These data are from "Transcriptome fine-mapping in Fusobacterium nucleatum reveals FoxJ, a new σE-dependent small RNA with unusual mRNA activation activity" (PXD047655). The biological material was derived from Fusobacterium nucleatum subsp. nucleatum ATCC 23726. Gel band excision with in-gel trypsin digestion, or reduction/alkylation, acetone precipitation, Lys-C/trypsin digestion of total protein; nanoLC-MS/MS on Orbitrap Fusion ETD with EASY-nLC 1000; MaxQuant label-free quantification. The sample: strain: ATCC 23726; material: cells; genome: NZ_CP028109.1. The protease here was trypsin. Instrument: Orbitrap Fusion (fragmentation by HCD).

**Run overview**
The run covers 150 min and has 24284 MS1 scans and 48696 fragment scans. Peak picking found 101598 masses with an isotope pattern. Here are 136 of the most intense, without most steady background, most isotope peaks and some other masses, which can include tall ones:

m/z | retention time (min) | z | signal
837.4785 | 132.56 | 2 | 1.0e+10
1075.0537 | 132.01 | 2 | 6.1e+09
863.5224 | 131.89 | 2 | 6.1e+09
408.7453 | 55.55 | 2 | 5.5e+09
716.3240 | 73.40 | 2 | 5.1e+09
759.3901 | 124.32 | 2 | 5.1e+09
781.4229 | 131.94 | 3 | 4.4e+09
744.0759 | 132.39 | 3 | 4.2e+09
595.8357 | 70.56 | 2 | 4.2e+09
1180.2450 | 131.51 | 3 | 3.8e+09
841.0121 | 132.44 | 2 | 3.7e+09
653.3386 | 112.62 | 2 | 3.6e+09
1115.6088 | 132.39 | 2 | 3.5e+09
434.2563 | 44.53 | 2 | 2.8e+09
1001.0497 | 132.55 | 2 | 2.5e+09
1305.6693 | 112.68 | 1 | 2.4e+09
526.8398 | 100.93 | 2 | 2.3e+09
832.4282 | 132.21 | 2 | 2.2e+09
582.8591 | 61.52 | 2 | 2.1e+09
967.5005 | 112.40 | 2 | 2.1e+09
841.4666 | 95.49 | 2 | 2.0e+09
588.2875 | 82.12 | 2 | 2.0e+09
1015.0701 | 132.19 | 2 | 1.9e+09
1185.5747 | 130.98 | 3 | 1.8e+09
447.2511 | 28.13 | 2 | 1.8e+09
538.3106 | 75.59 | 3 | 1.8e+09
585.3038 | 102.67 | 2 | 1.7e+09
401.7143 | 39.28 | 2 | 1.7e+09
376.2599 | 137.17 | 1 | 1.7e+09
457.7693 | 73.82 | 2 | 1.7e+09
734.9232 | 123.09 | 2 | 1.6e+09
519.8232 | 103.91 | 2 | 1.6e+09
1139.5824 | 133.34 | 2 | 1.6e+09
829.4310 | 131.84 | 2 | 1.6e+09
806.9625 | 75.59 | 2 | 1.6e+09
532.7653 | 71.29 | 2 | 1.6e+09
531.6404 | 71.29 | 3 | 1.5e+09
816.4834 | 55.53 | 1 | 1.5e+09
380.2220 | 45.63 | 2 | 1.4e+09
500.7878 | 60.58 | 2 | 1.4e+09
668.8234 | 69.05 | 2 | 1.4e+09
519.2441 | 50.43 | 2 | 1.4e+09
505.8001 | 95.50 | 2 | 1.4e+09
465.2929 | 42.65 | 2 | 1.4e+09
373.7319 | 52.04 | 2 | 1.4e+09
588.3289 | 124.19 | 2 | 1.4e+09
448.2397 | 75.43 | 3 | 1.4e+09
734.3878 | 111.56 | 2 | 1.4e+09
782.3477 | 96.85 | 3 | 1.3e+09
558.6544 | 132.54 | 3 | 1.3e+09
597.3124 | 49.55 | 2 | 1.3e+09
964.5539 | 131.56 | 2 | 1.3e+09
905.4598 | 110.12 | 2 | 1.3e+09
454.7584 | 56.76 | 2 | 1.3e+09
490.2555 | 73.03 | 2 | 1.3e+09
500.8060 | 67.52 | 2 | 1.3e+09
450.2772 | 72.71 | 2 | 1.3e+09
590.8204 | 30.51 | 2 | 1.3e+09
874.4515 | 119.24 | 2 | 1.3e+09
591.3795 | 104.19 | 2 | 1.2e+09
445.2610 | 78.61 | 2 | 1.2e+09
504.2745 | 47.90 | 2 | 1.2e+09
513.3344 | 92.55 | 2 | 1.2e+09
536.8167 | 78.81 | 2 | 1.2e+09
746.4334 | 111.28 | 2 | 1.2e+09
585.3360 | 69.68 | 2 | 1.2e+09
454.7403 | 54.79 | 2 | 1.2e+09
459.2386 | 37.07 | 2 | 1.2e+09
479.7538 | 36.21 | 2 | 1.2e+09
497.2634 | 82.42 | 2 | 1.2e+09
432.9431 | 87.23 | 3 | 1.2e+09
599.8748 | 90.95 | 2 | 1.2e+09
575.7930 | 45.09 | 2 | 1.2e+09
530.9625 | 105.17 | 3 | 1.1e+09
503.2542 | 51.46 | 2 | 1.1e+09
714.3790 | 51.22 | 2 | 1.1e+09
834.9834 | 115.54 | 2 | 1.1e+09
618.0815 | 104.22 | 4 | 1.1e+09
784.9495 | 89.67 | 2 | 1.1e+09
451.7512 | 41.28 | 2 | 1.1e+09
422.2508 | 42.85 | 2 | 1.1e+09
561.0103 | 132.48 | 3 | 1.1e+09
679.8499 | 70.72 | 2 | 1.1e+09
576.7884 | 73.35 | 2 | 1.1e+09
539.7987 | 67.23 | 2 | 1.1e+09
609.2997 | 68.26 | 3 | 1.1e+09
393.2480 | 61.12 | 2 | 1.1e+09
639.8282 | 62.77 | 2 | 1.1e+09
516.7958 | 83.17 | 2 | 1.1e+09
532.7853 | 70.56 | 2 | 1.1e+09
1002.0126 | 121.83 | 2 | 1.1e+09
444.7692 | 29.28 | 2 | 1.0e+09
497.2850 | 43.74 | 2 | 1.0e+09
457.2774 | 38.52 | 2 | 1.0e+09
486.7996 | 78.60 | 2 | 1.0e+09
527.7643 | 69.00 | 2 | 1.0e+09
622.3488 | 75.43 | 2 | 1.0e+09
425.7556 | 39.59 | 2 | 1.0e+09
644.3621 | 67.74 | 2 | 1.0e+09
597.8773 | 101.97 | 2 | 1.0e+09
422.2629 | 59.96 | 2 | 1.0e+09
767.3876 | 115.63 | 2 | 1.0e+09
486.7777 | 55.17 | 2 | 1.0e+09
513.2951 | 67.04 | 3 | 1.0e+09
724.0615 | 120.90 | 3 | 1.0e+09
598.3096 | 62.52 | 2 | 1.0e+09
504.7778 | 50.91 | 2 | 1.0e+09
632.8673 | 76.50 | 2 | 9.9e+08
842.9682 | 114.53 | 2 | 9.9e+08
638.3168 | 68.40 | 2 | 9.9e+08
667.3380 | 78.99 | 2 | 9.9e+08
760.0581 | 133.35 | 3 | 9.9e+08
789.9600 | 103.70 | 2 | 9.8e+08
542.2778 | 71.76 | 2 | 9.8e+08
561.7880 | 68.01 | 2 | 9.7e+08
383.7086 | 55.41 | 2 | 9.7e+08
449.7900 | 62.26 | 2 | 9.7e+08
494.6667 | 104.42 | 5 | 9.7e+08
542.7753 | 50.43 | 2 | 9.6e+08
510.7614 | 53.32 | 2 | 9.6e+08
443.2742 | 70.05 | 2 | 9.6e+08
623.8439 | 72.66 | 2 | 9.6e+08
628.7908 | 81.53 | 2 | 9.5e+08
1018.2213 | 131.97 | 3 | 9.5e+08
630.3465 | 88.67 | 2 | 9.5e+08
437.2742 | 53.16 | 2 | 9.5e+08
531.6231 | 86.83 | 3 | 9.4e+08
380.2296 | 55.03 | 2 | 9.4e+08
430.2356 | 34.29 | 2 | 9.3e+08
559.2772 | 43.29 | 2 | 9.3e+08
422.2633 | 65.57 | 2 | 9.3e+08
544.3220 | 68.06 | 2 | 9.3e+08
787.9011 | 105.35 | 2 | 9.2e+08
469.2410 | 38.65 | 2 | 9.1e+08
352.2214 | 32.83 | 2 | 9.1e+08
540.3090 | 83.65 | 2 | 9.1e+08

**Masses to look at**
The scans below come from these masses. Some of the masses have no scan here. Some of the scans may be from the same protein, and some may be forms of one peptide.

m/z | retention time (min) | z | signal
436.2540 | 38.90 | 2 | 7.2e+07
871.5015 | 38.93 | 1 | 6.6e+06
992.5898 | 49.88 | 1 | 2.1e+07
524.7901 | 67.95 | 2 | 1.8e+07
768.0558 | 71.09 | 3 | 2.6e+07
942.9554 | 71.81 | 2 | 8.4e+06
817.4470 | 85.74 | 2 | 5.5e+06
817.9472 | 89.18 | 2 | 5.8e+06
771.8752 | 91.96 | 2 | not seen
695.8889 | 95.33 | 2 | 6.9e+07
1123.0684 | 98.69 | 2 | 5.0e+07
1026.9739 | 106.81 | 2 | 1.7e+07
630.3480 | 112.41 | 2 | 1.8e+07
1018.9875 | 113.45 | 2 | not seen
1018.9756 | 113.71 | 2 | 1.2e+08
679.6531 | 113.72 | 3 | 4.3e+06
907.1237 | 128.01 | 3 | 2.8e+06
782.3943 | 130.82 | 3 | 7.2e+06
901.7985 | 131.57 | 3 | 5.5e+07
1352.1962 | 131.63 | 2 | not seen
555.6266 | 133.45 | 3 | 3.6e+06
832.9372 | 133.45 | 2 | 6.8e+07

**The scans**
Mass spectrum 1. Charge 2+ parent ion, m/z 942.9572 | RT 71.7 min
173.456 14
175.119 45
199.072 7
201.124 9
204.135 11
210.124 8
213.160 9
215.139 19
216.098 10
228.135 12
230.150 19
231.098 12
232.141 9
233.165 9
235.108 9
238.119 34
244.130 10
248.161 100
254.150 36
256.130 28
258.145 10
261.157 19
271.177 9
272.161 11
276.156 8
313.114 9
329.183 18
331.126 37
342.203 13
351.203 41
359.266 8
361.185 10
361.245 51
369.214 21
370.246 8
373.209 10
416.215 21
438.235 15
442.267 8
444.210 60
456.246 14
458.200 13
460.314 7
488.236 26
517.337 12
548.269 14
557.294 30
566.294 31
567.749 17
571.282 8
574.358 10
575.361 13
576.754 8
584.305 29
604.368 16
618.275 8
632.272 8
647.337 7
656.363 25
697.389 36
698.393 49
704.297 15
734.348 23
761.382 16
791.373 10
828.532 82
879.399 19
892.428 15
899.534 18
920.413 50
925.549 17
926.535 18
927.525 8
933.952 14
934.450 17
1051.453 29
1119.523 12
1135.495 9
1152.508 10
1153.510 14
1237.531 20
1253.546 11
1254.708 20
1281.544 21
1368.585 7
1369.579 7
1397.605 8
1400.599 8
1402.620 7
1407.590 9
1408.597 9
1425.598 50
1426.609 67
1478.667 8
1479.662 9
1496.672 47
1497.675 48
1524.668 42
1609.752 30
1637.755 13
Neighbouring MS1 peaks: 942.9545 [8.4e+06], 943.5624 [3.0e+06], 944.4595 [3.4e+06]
Peak identities:
m/z 248.161: y2
m/z 361.245: y3
m/z 460.314: y4
m/z 517.337: y5
m/z 604.368: y6
m/z 458.200: b4
m/z 571.282: b5
m/z 734.348: b6
m/z 791.373: b7
m/z 920.413: b8
m/z 1051.453: b9
m/z 1152.508: b10
m/z 576.754: b10++
m/z 1281.544: b11
m/z 1368.585: b12
m/z 1425.598: b13
m/z 1524.668: b14
m/z 1637.755: b15
m/z 230.150: y2-H2O
m/z 567.749: b10-H2O++
m/z 632.272: b11-H2O++
m/z 1407.590: b13-H2O
m/z 704.297: b13-H2O++
m/z 1253.546: a11
m/z 1397.605: a13
m/z 1496.672: a14
m/z 1609.752: a15
m/z 933.952: precursor-H2O++
m/z 934.450: precursor-NH3++
m/z 244.130: internal SGV
m/z 1153.510: b10 isotope
m/z 1369.579: b12 isotope
m/z 1408.597: b13-H2O isotope
m/z 1426.609: b13 isotope
m/z 1497.675: a14 isotope
Interpretation: EGRDLYGEMTESGVITK (confidence 99%)
Source protein: ATP synthase subunit beta (atpD, Q8RGE2)

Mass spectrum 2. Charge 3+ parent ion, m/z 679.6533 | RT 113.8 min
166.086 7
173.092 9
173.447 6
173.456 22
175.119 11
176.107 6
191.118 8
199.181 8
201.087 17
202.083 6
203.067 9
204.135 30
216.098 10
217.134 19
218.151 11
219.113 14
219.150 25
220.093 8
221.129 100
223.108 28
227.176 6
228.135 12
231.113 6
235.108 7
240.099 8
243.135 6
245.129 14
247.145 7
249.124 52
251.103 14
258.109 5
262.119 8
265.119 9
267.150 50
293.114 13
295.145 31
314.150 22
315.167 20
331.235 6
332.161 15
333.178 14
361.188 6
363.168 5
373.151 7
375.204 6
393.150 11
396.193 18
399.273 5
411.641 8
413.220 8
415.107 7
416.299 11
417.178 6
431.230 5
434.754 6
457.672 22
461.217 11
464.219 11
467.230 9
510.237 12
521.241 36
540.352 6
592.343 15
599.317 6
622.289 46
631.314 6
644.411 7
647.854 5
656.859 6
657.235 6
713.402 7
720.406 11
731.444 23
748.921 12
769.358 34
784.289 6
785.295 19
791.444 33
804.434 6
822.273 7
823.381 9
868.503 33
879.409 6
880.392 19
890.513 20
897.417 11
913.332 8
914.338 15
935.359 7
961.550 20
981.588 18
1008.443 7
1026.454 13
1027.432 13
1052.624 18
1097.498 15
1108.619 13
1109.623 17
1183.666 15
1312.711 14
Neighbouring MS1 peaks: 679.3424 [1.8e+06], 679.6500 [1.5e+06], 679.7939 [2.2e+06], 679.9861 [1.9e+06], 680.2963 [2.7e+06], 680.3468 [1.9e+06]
Peak identities:
m/z 204.135: y2
m/z 333.178: y3
m/z 464.219: y4
m/z 521.241: y5
m/z 622.289: y6
m/z 769.358: y7
m/z 897.417: y8
m/z 1026.454: y9
m/z 1097.498: y10
m/z 295.145: b2
m/z 510.237: b4
m/z 315.167: y3-H2O
m/z 879.409: y8-H2O
m/z 880.392: y8-NH3
m/z 1008.443: y9-H2O
m/z 823.381: b7-H2O
m/z 267.150: a2
m/z 314.150: internal PFS-H2O
m/z 332.161: internal PFS
m/z 363.168: internal FSQ
m/z 431.230: internal PFSV
m/z 631.314: internal PFSVAE
Interpretation: FFSQPFSVAEQFTGMEGK (confidence 99%)
Source protein: ATP synthase subunit beta (atpD, Q8RGE2)
Probable co-eluting peptide: YSYEALEMALHSLDIKR, 3+, precursor 680.35. Ions: y1 175.119, b2 251.103, y3 416.299, y5 644.411, y6 731.444, y7 868.503, y8 981.588, y9 1052.624, y10 1183.666, y11 1312.711

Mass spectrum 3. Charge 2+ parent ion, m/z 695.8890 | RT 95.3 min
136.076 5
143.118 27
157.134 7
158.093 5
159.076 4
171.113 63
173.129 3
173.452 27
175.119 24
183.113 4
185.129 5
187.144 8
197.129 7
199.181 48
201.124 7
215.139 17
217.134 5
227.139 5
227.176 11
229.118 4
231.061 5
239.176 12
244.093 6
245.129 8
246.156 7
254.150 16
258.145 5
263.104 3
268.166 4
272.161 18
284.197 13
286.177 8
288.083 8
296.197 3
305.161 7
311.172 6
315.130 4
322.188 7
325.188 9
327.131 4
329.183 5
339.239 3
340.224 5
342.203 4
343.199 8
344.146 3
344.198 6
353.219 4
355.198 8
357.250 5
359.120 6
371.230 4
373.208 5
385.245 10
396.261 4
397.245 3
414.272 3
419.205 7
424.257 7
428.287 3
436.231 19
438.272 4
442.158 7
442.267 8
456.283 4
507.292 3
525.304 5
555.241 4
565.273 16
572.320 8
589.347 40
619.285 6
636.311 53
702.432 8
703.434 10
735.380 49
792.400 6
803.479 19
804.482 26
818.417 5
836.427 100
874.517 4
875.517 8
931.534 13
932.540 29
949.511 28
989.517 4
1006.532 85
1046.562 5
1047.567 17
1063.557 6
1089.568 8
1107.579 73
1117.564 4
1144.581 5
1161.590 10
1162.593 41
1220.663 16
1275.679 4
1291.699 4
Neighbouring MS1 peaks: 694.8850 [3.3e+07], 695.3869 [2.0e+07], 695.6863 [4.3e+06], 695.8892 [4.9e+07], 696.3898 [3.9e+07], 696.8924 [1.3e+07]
Peak identities:
m/z 175.119: y1
m/z 322.188: y2
m/z 436.231: y3
m/z 565.273: y4
m/z 636.311: y5
m/z 735.380: y6
m/z 836.427: y7
m/z 949.511: y8
m/z 1006.532: y9
m/z 1107.579: y10
m/z 1220.663: y11
m/z 1291.699: y12
m/z 171.113: b2
m/z 284.197: b3
m/z 385.245: b4
m/z 442.267: b5
m/z 158.093: y1-NH3
m/z 305.161: y2-NH3
m/z 419.205: y3-NH3
m/z 619.285: y5-NH3
m/z 818.417: y7-H2O
m/z 1089.568: y10-H2O
m/z 424.257: b5-H2O
m/z 143.118: a2
m/z 357.250: a4
m/z 414.272: a5
m/z 157.134: internal AL-CO
m/z 159.076: internal TG
m/z 173.129: internal TV-CO
m/z 183.113: internal TV-H2O
m/z 185.129: internal AL
m/z 187.144: internal LT-CO
m/z 197.129: internal LT-H2O
m/z 201.124: internal TV
m/z 215.139: internal LT
m/z 244.093: internal EN
m/z 254.150: internal LTG-H2O
m/z 268.166: internal ALT-H2O
m/z 272.161: internal LTG
m/z 286.177: internal ALT
m/z 315.130: internal AEN
m/z 343.199: internal ALTG
m/z 371.230: internal GLTV
m/z 373.208: internal TGLT
Interpretation: VALTGLTVAENFR (confidence 99%)
Source protein: ATP synthase subunit beta (atpD, Q8RGE2)
Probable co-eluting peptide: LLDDGATIPFVAR, 2+, precursor 694.38. Ions: b2 227.176, y2 246.156, b3 342.203, y5 589.347, y6 702.432, y7 803.479, y8 874.517, y9 931.534, y10 1046.562, y11 1161.590

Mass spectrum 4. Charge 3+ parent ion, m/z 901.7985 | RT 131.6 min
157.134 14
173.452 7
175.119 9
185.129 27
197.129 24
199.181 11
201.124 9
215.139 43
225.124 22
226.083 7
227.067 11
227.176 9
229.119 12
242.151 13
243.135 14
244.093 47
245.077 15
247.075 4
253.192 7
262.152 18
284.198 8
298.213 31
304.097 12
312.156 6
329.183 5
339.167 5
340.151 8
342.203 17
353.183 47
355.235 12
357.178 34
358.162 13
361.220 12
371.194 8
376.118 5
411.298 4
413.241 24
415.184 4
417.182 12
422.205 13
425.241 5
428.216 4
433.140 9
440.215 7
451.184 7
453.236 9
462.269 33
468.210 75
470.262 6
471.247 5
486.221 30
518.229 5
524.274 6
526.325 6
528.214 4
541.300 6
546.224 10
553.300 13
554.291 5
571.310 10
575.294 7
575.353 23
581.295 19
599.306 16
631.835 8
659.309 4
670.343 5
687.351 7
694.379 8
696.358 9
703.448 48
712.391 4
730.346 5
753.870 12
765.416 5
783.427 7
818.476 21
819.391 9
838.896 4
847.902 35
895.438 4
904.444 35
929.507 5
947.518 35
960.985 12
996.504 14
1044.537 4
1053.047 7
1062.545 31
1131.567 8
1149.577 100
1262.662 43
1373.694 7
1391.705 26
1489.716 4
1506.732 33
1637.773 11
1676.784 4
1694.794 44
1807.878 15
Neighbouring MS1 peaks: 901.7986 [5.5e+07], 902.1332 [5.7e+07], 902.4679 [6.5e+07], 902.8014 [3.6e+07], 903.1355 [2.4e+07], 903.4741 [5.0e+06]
Peak identities:
m/z 175.119: y1
m/z 262.152: y2
m/z 361.220: y3
m/z 462.269: y4
m/z 575.353: y5
m/z 703.448: y6
m/z 818.476: y7
m/z 947.518: y8
m/z 1062.545: y9
m/z 1149.577: y10
m/z 575.294: y10++
m/z 1262.662: y11
m/z 631.835: y11++
m/z 1391.705: y12
m/z 696.358: y12++
m/z 1506.732: y13
m/z 753.870: y13++
m/z 1637.773: y14
m/z 819.391: y14++
m/z 1694.794: y15
m/z 847.902: y15++
m/z 1807.878: y16
m/z 904.444: y16++
m/z 960.985: y17++
m/z 996.504: y18++
m/z 1053.047: y19++
m/z 243.135: b2
m/z 371.194: b3
m/z 486.221: b4
m/z 599.306: b5
m/z 712.391: b6
m/z 783.427: b7
m/z 929.507: y8-H2O
m/z 1044.537: y9-H2O
m/z 1131.567: y10-H2O
m/z 1373.694: y12-H2O
m/z 687.351: y12-H2O++
m/z 1489.716: y13-NH3
m/z 1676.784: y15-H2O
m/z 838.896: y15-H2O++
m/z 895.438: y16-H2O++
m/z 225.124: b2-H2O
m/z 353.183: b3-H2O
m/z 468.210: b4-H2O
m/z 581.295: b5-H2O
m/z 694.379: b6-H2O
m/z 765.416: b7-H2O
m/z 215.139: a2
m/z 571.310: a5
m/z 157.134: internal IA-CO
m/z 185.129: internal IA
m/z 199.181: internal II-CO
m/z 201.124: internal LS
m/z 227.067: internal DE-H2O
m/z 227.176: internal II
m/z 229.119: internal DI
m/z 242.151: internal LQ
m/z 244.093: internal QD
m/z 245.077: internal DE
m/z 247.075: internal MD
m/z 284.198: internal ILG
m/z 298.213: internal IIA
m/z 304.097: internal GMD
m/z 340.151: internal DEL-H2O
m/z 342.203: internal DII
m/z 355.235: internal AILG
m/z 357.178: internal LQD
m/z 358.162: internal DEL
m/z 376.118: internal MDE
m/z 411.298: internal IIAI
m/z 413.241: internal DIIA
m/z 417.182: internal LGMD
m/z 433.140: internal GMDE
m/z 470.262: internal LQDI
Interpretation: ELQDIIAILGMDELSDEDKLTVSR (confidence 99%)
Source protein: ATP synthase subunit beta (atpD, Q8RGE2)

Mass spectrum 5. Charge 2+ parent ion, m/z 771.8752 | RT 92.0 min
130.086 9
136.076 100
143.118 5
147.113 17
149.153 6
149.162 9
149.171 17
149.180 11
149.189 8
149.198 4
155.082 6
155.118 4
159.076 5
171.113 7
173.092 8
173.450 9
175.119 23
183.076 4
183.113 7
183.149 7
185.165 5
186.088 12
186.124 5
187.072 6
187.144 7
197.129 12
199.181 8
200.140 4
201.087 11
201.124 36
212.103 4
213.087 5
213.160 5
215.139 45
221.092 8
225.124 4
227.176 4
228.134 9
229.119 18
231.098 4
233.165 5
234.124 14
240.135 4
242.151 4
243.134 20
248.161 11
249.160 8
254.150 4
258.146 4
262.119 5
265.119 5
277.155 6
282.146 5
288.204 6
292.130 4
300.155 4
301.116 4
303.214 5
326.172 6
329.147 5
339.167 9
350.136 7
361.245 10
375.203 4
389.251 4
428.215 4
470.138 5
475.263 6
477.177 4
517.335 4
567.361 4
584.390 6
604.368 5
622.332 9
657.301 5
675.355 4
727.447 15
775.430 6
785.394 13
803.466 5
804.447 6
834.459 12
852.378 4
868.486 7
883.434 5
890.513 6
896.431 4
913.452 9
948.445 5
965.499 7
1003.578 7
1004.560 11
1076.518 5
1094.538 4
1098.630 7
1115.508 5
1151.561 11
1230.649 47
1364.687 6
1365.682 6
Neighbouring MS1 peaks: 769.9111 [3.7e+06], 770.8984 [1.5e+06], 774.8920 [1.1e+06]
Against scan 1, the neutral mass is about 342.16 Da lighter. Shared peaks include scan 1's y2, y3, y5 and y6. Moved by the same mass: scan 1's b5 to 229.119 (b2 here).
Peak identities:
m/z 147.113: y1
m/z 248.161: y2
m/z 361.245: y3
m/z 517.335: y5
m/z 604.368: y6
m/z 834.459: y8
m/z 965.499: y9
m/z 1094.538: y10
m/z 1151.561: y11
m/z 229.119: b2
m/z 130.086: y1-NH3
m/z 201.124: a2
m/z 350.136: internal YGE
m/z 136.076: Y immonium
Interpretation: DLYGEMTESGVITK (confidence 99%)
Source protein: ATP synthase subunit beta (atpD, Q8RGE2)

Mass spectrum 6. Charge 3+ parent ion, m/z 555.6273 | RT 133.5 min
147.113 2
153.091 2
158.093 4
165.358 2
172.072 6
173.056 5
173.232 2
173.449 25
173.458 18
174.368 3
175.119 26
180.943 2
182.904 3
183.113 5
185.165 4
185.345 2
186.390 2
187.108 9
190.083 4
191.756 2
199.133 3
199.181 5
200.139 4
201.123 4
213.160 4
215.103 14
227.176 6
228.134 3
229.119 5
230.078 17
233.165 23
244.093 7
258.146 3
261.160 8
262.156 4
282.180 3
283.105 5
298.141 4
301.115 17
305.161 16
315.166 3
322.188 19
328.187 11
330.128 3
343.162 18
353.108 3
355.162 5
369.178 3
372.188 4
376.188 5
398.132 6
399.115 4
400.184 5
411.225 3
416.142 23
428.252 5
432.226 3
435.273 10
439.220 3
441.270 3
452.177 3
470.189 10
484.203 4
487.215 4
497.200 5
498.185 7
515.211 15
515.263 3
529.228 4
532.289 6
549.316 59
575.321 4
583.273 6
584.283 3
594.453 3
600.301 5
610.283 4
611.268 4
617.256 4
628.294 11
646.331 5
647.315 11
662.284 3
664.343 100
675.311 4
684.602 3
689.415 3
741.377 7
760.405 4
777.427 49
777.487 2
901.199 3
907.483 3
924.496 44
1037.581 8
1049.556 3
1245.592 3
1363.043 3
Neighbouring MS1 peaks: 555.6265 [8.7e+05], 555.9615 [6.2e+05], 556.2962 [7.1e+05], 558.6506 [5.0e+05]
Peak identities:
m/z 175.119: y1
m/z 322.188: y2
m/z 435.273: y3
m/z 549.316: y4
m/z 664.343: y5
m/z 777.427: y6
m/z 924.496: y7
m/z 1037.581: y8
m/z 173.056: b2
m/z 301.115: b3
m/z 416.142: b4
m/z 515.211: b5
m/z 628.294: b6
m/z 741.377: b7
m/z 158.093: y1-NH3
m/z 305.161: y2-NH3
m/z 532.289: y4-NH3
m/z 646.331: y5-H2O
m/z 647.315: y5-NH3
m/z 760.405: y6-NH3
m/z 283.105: b3-H2O
m/z 398.132: b4-H2O
m/z 399.115: b4-NH3
m/z 497.200: b5-H2O
m/z 498.185: b5-NH3
m/z 610.283: b6-H2O
m/z 611.268: b6-NH3
m/z 487.215: a5
m/z 600.301: a6
m/z 185.165: internal VL-CO
m/z 187.108: internal DV-CO
m/z 199.181: internal LL-CO
m/z 200.139: internal NI-CO
m/z 201.123: internal ID-CO
m/z 213.160: internal VL
m/z 215.103: internal DV
m/z 227.176: internal LL
m/z 228.134: internal NI
m/z 229.119: internal ID
m/z 230.078: internal DN
m/z 233.165: internal LF-CO
m/z 244.093: internal QD
m/z 261.160: internal LF
m/z 328.187: internal DVL
m/z 343.162: internal QDV
m/z 376.188: internal FID
m/z 400.184: internal GQDV
m/z 441.270: internal DVLL
Interpretation: DGQDVLLFIDNIFR (confidence 99%)
Source protein: ATP synthase subunit beta (atpD, Q8RGE2)

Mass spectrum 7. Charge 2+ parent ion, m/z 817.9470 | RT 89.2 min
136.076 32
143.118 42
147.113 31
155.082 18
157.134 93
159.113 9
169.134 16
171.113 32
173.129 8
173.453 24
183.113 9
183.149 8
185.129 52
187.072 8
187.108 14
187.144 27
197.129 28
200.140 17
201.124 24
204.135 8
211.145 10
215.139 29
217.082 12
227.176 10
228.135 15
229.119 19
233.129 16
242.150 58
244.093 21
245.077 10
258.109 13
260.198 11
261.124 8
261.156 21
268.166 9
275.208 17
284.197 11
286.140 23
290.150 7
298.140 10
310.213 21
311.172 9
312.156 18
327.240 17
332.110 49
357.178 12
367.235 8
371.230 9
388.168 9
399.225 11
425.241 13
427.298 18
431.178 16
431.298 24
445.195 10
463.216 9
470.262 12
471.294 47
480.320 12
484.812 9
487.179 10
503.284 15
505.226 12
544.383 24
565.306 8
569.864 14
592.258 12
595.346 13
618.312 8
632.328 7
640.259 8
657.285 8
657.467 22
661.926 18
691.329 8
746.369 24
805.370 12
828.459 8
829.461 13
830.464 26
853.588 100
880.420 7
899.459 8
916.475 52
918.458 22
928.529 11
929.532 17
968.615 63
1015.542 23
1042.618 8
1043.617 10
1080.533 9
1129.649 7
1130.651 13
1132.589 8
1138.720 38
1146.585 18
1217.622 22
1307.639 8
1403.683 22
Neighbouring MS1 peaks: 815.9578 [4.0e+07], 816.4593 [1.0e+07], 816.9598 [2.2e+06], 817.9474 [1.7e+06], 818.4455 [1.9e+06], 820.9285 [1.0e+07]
Peak identities: none
Interpretation: unknown

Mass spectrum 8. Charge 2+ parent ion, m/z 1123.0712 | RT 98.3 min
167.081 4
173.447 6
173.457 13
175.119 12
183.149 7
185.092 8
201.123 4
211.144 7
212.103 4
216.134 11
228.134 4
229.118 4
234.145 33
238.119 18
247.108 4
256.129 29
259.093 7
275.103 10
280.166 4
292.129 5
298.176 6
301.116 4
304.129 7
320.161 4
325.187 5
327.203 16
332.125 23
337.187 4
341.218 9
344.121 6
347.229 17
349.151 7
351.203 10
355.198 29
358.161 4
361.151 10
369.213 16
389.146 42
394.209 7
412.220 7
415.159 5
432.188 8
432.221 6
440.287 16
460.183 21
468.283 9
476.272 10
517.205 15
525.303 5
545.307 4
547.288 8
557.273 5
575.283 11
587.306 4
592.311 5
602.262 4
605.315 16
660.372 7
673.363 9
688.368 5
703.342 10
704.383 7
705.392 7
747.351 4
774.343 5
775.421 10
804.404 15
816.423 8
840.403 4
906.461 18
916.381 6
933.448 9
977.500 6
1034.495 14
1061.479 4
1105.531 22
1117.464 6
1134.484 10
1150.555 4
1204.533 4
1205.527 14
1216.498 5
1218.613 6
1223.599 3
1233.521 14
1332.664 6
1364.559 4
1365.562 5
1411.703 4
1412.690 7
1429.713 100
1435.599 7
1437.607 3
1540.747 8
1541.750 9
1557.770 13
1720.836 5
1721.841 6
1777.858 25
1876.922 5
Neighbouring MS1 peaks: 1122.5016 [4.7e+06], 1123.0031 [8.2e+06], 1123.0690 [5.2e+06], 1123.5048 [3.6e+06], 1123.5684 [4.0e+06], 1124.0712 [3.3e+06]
Peak identities:
m/z 175.119: y1
m/z 432.221: y3
m/z 545.307: y4
m/z 673.363: y6
m/z 804.404: y7
m/z 933.448: y8
m/z 1034.495: y9
m/z 1105.531: y10
m/z 1218.613: y11
m/z 1332.664: y12
m/z 1429.713: y13
m/z 1557.770: y14
m/z 1720.836: y15
m/z 1777.858: y16
m/z 1876.922: y17
m/z 211.144: b2
m/z 298.176: b3
m/z 369.213: b4
m/z 468.283: b5
m/z 525.303: b6
m/z 688.368: b7
m/z 816.423: b8
m/z 1411.703: y13-H2O
m/z 1412.690: y13-NH3
m/z 1540.747: y14-NH3
m/z 280.166: b3-H2O
m/z 351.203: b4-H2O
m/z 183.149: a2
m/z 341.218: a4
m/z 440.287: a5
m/z 660.372: a7
m/z 228.134: internal AVG
m/z 238.119: internal PSA-H2O
m/z 256.129: internal PSA
m/z 320.161: internal VGY
m/z 325.187: internal PNL
m/z 349.151: internal GYQ
m/z 355.198: internal PSAV
m/z 389.146: internal EMGA
m/z 412.220: internal PSAVG
m/z 575.283: internal PSAVGY
m/z 1541.750: y14-NH3 isotope
m/z 1721.841: y15 isotope
Interpretation: IPSAVGYQPNLATEMGALQER (confidence 99%)
Source protein: ATP synthase subunit beta (atpD, Q8RGE2)

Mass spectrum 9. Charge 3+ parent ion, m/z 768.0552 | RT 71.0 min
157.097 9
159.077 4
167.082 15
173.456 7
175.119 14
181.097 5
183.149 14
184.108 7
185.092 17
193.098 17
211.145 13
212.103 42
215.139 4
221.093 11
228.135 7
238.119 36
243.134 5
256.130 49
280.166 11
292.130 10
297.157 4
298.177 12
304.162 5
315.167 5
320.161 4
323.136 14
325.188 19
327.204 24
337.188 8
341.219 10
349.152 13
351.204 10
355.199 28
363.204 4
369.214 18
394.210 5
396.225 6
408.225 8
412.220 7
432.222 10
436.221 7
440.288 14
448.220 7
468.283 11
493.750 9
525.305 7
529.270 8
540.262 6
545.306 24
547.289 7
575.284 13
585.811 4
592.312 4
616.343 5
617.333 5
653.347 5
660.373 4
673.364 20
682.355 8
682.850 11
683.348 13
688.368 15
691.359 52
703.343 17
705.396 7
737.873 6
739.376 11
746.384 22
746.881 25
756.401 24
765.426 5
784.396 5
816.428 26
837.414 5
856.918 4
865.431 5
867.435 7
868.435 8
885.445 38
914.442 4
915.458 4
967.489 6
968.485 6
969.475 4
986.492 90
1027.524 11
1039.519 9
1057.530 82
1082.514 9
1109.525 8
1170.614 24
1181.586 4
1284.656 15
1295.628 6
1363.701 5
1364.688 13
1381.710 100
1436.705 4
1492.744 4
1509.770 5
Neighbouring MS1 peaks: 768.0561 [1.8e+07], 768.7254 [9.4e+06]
Relative to scan 8, the neutral mass is about 57.02 Da heavier. The peaks in common include scan 8's b5, b6, b7, b8, y1, y3, y4 and y6.
Peak identities:
m/z 175.119: y1
m/z 304.162: y2
m/z 432.222: y3
m/z 545.306: y4
m/z 616.343: y5
m/z 673.364: y6
m/z 337.188: y6++
m/z 211.145: b2
m/z 298.177: b3
m/z 369.214: b4
m/z 468.283: b5
m/z 525.305: b6
m/z 688.368: b7
m/z 816.428: b8
m/z 1027.524: b10
m/z 280.166: b3-H2O
m/z 351.204: b4-H2O
m/z 183.149: a2
m/z 341.219: a4
m/z 440.288: a5
m/z 660.373: a7
Interpretation: IPSAVGYQPNLATEM(+57.02)GALQER (confidence 65%) / IPSAVGYQPNLATE(+57.02)MGALQER (confidence 10%)
The site of the modification is ambiguous.
Source protein: ATP synthase subunit beta (atpD, Q8RGE2), if the peptide is right

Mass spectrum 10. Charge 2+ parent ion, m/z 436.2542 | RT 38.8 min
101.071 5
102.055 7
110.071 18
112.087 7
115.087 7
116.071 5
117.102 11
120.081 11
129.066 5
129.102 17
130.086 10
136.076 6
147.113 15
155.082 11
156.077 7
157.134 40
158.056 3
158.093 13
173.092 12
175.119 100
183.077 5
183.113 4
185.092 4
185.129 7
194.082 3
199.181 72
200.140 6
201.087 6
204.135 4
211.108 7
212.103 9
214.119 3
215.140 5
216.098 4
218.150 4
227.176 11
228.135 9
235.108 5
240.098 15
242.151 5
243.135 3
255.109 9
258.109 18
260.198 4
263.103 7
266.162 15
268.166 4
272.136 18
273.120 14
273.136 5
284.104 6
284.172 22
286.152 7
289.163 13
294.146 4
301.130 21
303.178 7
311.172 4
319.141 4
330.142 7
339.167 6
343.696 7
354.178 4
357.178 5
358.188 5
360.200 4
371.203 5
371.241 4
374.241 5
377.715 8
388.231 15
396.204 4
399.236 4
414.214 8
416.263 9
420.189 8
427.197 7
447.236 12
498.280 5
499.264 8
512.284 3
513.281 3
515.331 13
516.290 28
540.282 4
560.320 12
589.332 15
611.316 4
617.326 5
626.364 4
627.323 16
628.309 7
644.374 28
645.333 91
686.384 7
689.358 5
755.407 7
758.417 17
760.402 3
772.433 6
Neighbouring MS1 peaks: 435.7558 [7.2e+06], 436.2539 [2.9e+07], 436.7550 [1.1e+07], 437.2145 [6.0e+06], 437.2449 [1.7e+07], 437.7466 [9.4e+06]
Peak identities:
m/z 175.119: y1
m/z 303.178: y2
m/z 416.263: y3
m/z 515.331: y4
m/z 644.374: y5
m/z 772.433: y6
m/z 228.135: b2
m/z 357.178: b3
m/z 158.093: y1-NH3
m/z 286.152: y2-NH3
m/z 399.236: y3-NH3
m/z 626.364: y5-H2O
m/z 755.407: y6-NH3
m/z 377.715: y6-H2O++
m/z 211.108: b2-NH3
m/z 339.167: b3-H2O
m/z 200.140: a2
m/z 101.071: Q immonium
m/z 102.055: E immonium
m/z 112.087: R-NH3 immonium
Interpretation: VQEVLQR (confidence 98%)
Source protein: ATP synthase subunit beta (atpD, Q8RGE2)
Probable co-eluting peptide: LIEQVNR, 2+, precursor 436.25. Ions: b2 227.176, y2 289.163, y3 388.231, y4 516.290, y5 645.333, y6 758.417

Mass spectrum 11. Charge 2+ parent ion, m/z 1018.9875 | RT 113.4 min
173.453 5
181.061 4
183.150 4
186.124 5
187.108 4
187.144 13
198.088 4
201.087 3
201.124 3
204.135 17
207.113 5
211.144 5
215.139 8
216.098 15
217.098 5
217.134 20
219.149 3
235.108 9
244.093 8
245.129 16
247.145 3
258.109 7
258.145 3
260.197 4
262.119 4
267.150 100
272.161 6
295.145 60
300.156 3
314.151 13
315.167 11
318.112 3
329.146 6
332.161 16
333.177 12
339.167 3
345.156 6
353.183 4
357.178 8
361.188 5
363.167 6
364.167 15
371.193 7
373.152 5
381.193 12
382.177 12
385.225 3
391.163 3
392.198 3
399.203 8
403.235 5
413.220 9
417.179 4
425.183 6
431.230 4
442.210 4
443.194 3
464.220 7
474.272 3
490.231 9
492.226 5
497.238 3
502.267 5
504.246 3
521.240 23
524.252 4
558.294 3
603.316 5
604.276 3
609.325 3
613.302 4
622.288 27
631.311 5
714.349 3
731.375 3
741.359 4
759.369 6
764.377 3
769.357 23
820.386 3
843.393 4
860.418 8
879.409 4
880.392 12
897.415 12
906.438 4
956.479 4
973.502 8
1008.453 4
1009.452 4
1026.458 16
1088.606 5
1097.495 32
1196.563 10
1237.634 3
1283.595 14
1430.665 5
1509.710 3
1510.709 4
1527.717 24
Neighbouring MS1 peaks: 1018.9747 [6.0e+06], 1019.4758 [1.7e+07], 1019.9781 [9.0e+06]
Same neutral mass as scan 2, in a different charge state and at about the same time. Recurring here: that scan's y3, y4, y5, y6, y7, y8, y9 and y10.
Peak identities:
m/z 204.135: y2
m/z 333.177: y3
m/z 464.220: y4
m/z 521.240: y5
m/z 622.288: y6
m/z 769.357: y7
m/z 897.415: y8
m/z 1026.458: y9
m/z 1097.495: y10
m/z 1196.563: y11
m/z 1283.595: y12
m/z 1430.665: y13
m/z 1527.717: y14
m/z 295.145: b2
m/z 382.177: b3
m/z 186.124: y2-H2O
m/z 187.108: y2-NH3
m/z 315.167: y3-H2O
m/z 604.276: y6-H2O
m/z 879.409: y8-H2O
m/z 880.392: y8-NH3
m/z 1008.453: y9-H2O
m/z 1509.710: y14-H2O
m/z 364.167: b3-H2O
m/z 492.226: b4-H2O
m/z 267.150: a2
m/z 198.088: internal SQ-H2O
m/z 201.087: internal AE
m/z 207.113: internal FS-CO
m/z 216.098: internal SQ
m/z 217.098: internal FS-H2O
m/z 217.134: internal PF-CO
m/z 235.108: internal FS
m/z 245.129: internal PF
m/z 258.109: internal EQ
m/z 258.145: internal SVA
m/z 300.156: internal VAE
m/z 314.151: internal PFS-H2O
m/z 318.112: internal GME
m/z 329.146: internal AEQ
m/z 332.161: internal PFS
m/z 345.156: internal FSQ-H2O
m/z 363.167: internal FSQ
m/z 431.230: internal PFSV
m/z 502.267: internal PFSVA
m/z 631.311: internal PFSVAE
m/z 1009.452: y9-H2O isotope
m/z 1510.709: y14-H2O isotope
Interpretation: FFSQPFSVAEQFTGMEGK (confidence 90%)
Source protein: ATP synthase subunit beta (atpD, Q8RGE2)

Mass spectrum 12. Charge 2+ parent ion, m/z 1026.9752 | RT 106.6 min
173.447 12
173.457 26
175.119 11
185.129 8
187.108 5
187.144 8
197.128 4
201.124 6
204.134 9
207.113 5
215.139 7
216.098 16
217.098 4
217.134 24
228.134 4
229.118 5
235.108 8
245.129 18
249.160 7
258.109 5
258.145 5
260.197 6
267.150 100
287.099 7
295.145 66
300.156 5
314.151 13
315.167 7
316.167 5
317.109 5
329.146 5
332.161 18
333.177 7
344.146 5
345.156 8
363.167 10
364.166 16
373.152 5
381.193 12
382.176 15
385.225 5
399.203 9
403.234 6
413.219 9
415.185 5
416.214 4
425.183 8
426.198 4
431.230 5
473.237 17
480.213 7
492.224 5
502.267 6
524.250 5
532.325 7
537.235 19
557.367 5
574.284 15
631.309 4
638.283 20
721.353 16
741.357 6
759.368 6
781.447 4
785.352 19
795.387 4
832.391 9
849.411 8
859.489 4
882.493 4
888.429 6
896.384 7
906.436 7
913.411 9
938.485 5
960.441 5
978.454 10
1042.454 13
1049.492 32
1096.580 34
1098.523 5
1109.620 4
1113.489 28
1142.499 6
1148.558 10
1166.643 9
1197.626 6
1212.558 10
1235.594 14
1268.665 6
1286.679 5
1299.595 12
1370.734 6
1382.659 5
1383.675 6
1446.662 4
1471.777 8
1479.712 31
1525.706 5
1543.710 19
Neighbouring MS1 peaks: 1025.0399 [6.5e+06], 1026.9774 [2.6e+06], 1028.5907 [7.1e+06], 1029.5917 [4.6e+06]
Against scan 11, this peptide measures about 15.98 Da heavier. Shared peaks include that scan's b2, b3, y2 and y3. Moved by the same mass: that scan's y8 to 913.411, y9 to 1042.454, y10 to 1113.489, y11 to 1212.558, y12 to 1299.595.
Peak identities:
m/z 204.134: y2
m/z 333.177: y3
m/z 480.213: y4
m/z 537.235: y5
m/z 638.283: y6
m/z 785.352: y7
m/z 913.411: y8
m/z 1042.454: y9
m/z 1113.489: y10
m/z 1212.558: y11
m/z 1299.595: y12
m/z 1446.662: y13
m/z 1543.710: y14
m/z 295.145: b2
m/z 382.176: b3
m/z 187.108: y2-NH3
m/z 315.167: y3-H2O
m/z 416.214: y4-CH4SO
m/z 473.237: y5-CH4SO
m/z 574.284: y6-CH4SO
m/z 721.353: y7-CH4SO
m/z 849.411: y8-CH4SO
m/z 896.384: y8-NH3
m/z 978.454: y9-CH4SO
m/z 1049.492: y10-CH4SO
m/z 1148.558: y11-CH4SO
m/z 1235.594: y12-CH4SO
m/z 1382.659: y13-CH4SO
m/z 1479.712: y14-CH4SO
m/z 1525.706: y14-H2O
m/z 364.166: b3-H2O
m/z 492.224: b4-H2O
m/z 267.150: a2
m/z 258.145: internal SVA
m/z 300.156: internal VAE
m/z 314.151: internal PFS-H2O
m/z 329.146: internal AEQ
m/z 332.161: internal PFS
m/z 345.156: internal FSQ-H2O
m/z 363.167: internal FSQ
m/z 431.230: internal PFSV
m/z 502.267: internal PFSVA
m/z 631.309: internal PFSVAE
Interpretation: FFSQPFSVAEQFTGM(+15.99)EGK (confidence 99%)
Source protein: ATP synthase subunit beta (atpD, Q8RGE2)

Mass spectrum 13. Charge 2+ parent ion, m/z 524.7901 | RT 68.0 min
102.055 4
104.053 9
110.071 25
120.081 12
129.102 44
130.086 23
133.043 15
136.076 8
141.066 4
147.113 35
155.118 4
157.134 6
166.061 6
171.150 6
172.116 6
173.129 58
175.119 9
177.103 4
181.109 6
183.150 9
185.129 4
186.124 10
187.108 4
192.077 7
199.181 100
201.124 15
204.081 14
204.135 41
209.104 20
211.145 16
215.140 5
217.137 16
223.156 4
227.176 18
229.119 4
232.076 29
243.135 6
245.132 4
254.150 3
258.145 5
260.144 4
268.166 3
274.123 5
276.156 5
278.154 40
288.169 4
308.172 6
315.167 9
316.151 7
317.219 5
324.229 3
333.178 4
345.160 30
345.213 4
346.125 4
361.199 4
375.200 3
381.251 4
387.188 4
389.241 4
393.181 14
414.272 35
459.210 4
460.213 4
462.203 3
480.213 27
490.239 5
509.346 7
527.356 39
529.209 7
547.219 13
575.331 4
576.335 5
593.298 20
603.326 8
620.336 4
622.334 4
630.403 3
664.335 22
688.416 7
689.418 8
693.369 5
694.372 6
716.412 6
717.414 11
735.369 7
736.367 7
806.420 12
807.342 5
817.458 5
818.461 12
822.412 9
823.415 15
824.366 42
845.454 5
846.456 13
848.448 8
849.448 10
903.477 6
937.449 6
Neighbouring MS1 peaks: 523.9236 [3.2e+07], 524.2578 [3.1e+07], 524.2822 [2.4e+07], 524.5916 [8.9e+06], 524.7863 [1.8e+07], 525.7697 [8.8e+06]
Peak identities:
m/z 147.113: y1
m/z 204.135: y2
m/z 333.178: y3
m/z 361.199: b3
m/z 490.239: b4
m/z 603.326: b5
m/z 716.412: b6
m/z 845.454: b7
m/z 129.102: y1-H2O
m/z 130.086: y1-NH3
m/z 186.124: y2-H2O
m/z 187.108: y2-NH3
m/z 315.167: y3-H2O
m/z 316.151: y3-NH3
m/z 177.103: a2
m/z 575.331: a5
m/z 688.416: a6
m/z 817.458: a7
m/z 102.055: E immonium
m/z 120.081: F immonium
Interpretation: GFREILEGK (confidence 90%)
Source protein: ATP synthase subunit beta (atpD, Q8RGE2)
Probable co-eluting peptide: IIC(+57.02)ALSDMK, 2+, precursor 525.77. Ions: b2 227.176, y2 278.154, y3 393.181, y4 480.213, y5 593.298, y6 664.335, y7 824.366, y8 937.449

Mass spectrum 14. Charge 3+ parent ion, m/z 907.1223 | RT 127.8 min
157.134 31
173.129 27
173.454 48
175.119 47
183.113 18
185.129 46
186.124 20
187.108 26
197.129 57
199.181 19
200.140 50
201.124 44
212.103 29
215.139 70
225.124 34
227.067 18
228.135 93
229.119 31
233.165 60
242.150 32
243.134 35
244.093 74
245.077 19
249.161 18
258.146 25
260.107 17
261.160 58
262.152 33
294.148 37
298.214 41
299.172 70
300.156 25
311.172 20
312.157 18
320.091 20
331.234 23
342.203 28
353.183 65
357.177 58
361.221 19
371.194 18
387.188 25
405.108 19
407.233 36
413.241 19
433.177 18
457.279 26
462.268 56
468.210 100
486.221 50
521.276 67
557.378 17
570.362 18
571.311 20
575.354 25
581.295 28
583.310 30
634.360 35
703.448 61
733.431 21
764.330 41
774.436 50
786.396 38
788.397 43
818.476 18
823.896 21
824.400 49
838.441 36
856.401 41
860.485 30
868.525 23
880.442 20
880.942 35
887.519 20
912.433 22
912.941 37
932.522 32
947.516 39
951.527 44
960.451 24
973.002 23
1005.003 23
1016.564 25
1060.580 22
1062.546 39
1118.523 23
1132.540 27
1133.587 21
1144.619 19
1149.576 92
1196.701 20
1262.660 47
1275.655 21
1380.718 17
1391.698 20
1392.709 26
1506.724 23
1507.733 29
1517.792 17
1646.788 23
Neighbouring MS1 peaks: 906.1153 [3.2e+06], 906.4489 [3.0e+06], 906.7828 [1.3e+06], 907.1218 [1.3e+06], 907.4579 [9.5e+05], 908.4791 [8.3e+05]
Against scan 4, the neutral mass is about 15.97 Da heavier. Recurring here: that scan's y6, y7, y8, y9, y10, y11, y12 and y13. Shifted by that mass, divided by the ion's charge: that scan's y16++ to 912.433.
Peak identities:
m/z 175.119: y1
m/z 262.152: y2
m/z 361.221: y3
m/z 462.268: y4
m/z 575.354: y5
m/z 703.448: y6
m/z 818.476: y7
m/z 947.516: y8
m/z 1062.546: y9
m/z 1149.576: y10
m/z 1262.660: y11
m/z 1391.698: y12
m/z 1506.724: y13
m/z 912.433: y16++
m/z 243.134: b2
m/z 371.194: b3
m/z 486.221: b4
m/z 1646.788: y15-CH4SO
m/z 880.442: y16-CH4SO++
m/z 225.124: b2-H2O
m/z 353.183: b3-H2O
m/z 468.210: b4-H2O
m/z 581.295: b5-H2O
m/z 215.139: a2
m/z 298.214: internal IIA
m/z 320.091: internal GM(+15.99)D
m/z 342.203: internal DII
m/z 357.177: internal LQD
m/z 413.241: internal DIIA
m/z 433.177: internal LGM(+15.99)D
m/z 880.942: y16-CH4SO++ isotope
m/z 912.941: y16++ isotope
m/z 1392.709: y12 isotope
m/z 1507.733: y13 isotope
Interpretation: ELQDIIAILGM(+15.99)DELSDEDKLTVSR (confidence 90%)
Source protein: ATP synthase subunit beta (atpD, Q8RGE2)

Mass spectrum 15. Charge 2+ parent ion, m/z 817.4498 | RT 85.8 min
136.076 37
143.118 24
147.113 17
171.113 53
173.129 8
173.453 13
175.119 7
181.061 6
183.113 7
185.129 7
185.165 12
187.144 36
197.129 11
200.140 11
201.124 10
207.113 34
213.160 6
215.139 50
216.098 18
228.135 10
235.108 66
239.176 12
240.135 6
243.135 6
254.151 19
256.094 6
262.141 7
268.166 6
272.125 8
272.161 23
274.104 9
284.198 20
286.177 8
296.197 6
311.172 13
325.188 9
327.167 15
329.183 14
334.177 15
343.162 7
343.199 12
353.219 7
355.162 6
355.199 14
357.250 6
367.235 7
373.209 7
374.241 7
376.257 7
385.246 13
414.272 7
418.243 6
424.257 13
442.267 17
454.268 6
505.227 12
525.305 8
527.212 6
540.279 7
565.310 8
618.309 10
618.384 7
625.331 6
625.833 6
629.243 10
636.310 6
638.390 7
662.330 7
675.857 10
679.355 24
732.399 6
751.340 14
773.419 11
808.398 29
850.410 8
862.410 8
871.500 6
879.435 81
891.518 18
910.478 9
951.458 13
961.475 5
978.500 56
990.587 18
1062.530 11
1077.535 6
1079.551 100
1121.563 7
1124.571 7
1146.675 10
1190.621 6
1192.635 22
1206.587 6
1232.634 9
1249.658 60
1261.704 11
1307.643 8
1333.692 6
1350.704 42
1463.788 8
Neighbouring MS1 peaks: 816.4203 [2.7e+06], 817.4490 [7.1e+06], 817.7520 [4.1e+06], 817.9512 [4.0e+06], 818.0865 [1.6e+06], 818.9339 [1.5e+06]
Compared with scan 3, this peptide measures about 243.12 Da heavier. The peaks in common include scan 3's b2, b3, b4 and b5. Shifted by that mass: that scan's y1 to 418.243 (y3 here), y2 to 565.310 (y4 here), y3 to 679.355 (y5 here), y4 to 808.398 (y6 here), y5 to 879.435 (y7 here).
Peak identities:
m/z 147.113: y1
m/z 262.141: y2
m/z 418.243: y3
m/z 565.310: y4
m/z 679.355: y5
m/z 808.398: y6
m/z 879.435: y7
m/z 978.500: y8
m/z 1079.551: y9
m/z 540.279: y9++
m/z 1192.635: y10
m/z 1249.658: y11
m/z 625.331: y11++
m/z 1350.704: y12
m/z 675.857: y12++
m/z 1463.788: y13
m/z 732.399: y13++
m/z 171.113: b2
m/z 284.198: b3
m/z 385.246: b4
m/z 442.267: b5
m/z 662.330: y5-NH3
m/z 862.410: y7-NH3
m/z 961.475: y8-NH3
m/z 1062.530: y9-NH3
m/z 1232.634: y11-NH3
m/z 367.235: b4-H2O
m/z 424.257: b5-H2O
m/z 638.390: b7-H2O
m/z 143.118: a2
m/z 357.250: a4
m/z 414.272: a5
m/z 173.129: internal TV-CO
m/z 183.113: internal TV-H2O
m/z 185.129: internal AL
m/z 187.144: internal LT-CO
m/z 197.129: internal LT-H2O
m/z 201.124: internal TV
m/z 215.139: internal LT
m/z 254.151: internal LTG-H2O
m/z 268.166: internal ALT-H2O
m/z 272.161: internal LTG
m/z 286.177: internal ALT
m/z 343.199: internal ALTG
m/z 373.209: internal TGLT
m/z 625.833: y11++ isotope
Interpretation: VALTGLTVAENFRDK (confidence 99%)
Source protein: ATP synthase subunit beta (atpD, Q8RGE2)
Probable co-eluting peptide: YAVITNIDADHLDVHGNLDNIK, 3+, precursor 817.42. Ions: b2 235.108, b3 334.177, y3 374.241, y7 773.419, y8 910.478, y10 1124.571

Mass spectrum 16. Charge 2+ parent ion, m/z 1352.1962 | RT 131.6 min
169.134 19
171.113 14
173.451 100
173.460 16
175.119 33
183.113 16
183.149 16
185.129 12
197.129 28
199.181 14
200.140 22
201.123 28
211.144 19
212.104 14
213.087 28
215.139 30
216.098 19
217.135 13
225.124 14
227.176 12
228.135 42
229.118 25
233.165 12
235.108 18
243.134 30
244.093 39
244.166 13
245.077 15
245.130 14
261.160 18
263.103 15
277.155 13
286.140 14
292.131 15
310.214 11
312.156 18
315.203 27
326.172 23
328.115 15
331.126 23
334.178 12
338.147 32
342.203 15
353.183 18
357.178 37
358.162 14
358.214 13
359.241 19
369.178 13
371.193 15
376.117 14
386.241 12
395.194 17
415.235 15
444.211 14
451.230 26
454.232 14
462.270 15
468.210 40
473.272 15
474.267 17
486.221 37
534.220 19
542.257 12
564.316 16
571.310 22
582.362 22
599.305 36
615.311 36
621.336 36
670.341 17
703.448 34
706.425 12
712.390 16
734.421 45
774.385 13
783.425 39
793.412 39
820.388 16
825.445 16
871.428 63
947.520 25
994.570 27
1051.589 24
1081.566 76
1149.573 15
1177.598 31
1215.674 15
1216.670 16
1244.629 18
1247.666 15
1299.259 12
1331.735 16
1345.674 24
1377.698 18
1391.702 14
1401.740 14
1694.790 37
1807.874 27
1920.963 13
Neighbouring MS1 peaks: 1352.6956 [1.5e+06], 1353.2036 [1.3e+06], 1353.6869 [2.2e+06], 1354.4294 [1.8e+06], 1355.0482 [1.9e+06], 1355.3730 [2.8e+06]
The same neutral mass as scan 4, in a different charge state and at about the same time. The peaks in common include scan 4's y1, y4, y6, y8, y10, y12, y15 and y16.
Peak identities:
m/z 175.119: y1
m/z 462.270: y4
m/z 703.448: y6
m/z 947.520: y8
m/z 1149.573: y10
m/z 1391.702: y12
m/z 1694.790: y15
m/z 1807.874: y16
m/z 1920.963: y17
m/z 243.134: b2
m/z 371.193: b3
m/z 486.221: b4
m/z 599.305: b5
m/z 712.390: b6
m/z 783.425: b7
m/z 225.124: b2-H2O
m/z 353.183: b3-H2O
m/z 468.210: b4-H2O
m/z 215.139: a2
m/z 571.310: a5
m/z 342.203: internal DII
m/z 357.178: internal LQD
m/z 358.162: internal DEL
m/z 376.117: internal MDE
m/z 415.235: internal ILGM
Interpretation: ELQDIIAILGMDELSDEDKLTVSR (confidence 99%)
Source protein: ATP synthase subunit beta (atpD, Q8RGE2)

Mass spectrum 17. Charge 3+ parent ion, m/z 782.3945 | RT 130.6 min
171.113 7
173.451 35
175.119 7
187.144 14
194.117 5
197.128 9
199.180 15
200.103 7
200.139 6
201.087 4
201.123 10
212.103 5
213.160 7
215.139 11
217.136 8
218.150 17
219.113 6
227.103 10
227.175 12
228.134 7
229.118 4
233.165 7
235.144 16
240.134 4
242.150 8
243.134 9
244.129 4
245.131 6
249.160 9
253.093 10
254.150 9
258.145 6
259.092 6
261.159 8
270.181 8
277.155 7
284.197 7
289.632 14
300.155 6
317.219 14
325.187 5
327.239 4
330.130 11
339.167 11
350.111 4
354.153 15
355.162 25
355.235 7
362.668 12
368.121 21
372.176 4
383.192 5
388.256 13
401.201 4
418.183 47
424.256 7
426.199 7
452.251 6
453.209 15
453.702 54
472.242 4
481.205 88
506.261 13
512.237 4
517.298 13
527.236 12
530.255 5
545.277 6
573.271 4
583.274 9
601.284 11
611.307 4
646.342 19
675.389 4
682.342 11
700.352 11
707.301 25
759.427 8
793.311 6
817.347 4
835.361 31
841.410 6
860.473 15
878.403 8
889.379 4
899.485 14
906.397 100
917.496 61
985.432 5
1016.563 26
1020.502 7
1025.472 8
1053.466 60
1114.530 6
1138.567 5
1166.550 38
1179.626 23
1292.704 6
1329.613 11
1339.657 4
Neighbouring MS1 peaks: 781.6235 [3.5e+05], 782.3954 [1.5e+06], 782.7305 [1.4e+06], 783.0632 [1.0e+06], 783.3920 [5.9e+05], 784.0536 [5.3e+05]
Peak identities:
m/z 218.150: y2
m/z 317.219: y3
m/z 388.256: y4
m/z 517.298: y5
m/z 646.342: y6
m/z 759.427: y7
m/z 860.473: y8
m/z 917.496: y9
m/z 1016.563: y10
m/z 1179.626: y11
m/z 1292.704: y12
m/z 253.093: b2
m/z 368.121: b3
m/z 481.205: b4
m/z 289.632: b5++
m/z 707.301: b6
m/z 354.153: b6++
m/z 835.361: b7
m/z 418.183: b7++
m/z 906.397: b8
m/z 453.702: b8++
m/z 1053.466: b9
m/z 527.236: b9++
m/z 1166.550: b10
m/z 1329.613: b11
m/z 200.139: y2-H2O
m/z 201.123: y2-NH3
m/z 899.485: y9-H2O
m/z 350.111: b3-H2O
m/z 817.347: b7-H2O
m/z 841.410: b15-H2O++
m/z 453.209: a4
m/z 878.403: a8
m/z 1025.472: a9
m/z 171.113: internal AV
m/z 187.144: internal TI-CO
m/z 197.128: internal TI-H2O
m/z 200.103: internal QA
m/z 201.087: internal EA
m/z 215.139: internal TI
m/z 219.113: internal AF
m/z 227.103: internal PE
m/z 229.118: internal DI
m/z 233.165: internal FL-CO
m/z 240.134: internal VGT-H2O
m/z 242.150: internal AVA
m/z 243.134: internal IE
m/z 249.160: internal LY-CO
m/z 258.145: internal VGT
m/z 259.092: internal EE
m/z 261.159: internal FL
m/z 277.155: internal LY
m/z 300.155: internal EAV
m/z 330.130: internal EEA
m/z 355.162: internal PEQ
m/z 372.176: internal IEE
m/z 401.201: internal GTIE
m/z 426.199: internal PEQA
m/z 573.271: internal PEQAF
Interpretation: HDDIPEQAFLYVGTIEEAVAK (confidence 99%)
Source protein: ATP synthase subunit beta (atpD, Q8RGE2)

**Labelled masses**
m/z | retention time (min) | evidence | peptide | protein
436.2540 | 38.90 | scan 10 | VQEVLQR | atpD
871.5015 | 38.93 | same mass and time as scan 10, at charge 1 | VQEVLQR | atpD
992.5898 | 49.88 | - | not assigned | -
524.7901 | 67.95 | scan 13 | GFREILEGK | atpD
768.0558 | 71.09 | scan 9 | IPSAVGYQPNLATEM(+57.02)GALQER (uncertain) | atpD, if the peptide is right
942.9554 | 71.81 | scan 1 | EGRDLYGEMTESGVITK | atpD
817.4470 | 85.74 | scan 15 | VALTGLTVAENFRDK | atpD
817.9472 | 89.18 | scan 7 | not assigned | -
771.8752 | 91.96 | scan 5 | DLYGEMTESGVITK | atpD
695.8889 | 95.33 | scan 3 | VALTGLTVAENFR | atpD
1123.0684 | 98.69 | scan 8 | IPSAVGYQPNLATEMGALQER | atpD
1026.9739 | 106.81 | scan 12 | FFSQPFSVAEQFTGM(+15.99)EGK | atpD
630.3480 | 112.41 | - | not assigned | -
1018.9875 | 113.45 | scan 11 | FFSQPFSVAEQFTGMEGK | atpD
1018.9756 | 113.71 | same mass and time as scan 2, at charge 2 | FFSQPFSVAEQFTGMEGK | atpD
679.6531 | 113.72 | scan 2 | FFSQPFSVAEQFTGMEGK | atpD
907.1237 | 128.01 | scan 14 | ELQDIIAILGM(+15.99)DELSDEDKLTVSR | atpD
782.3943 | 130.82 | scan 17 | HDDIPEQAFLYVGTIEEAVAK | atpD
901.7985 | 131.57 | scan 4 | ELQDIIAILGMDELSDEDKLTVSR | atpD
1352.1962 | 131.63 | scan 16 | ELQDIIAILGMDELSDEDKLTVSR | atpD
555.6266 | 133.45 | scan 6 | DGQDVLLFIDNIFR | atpD
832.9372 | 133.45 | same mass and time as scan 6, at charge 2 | DGQDVLLFIDNIFR | atpD

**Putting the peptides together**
- Scans 1, 2, 3, 4, 5, 6, 8, 10, 11, 12, 13, 14, 15, 16 and 17: 11 peptides of ATP synthase subunit beta (atpD, Q8RGE2). These scans cover residues 185-201, 219-247, 262-282, 361-367, 370-393, 400-417 and 427-456 of its 462 residues. Scan 9 may belong here too.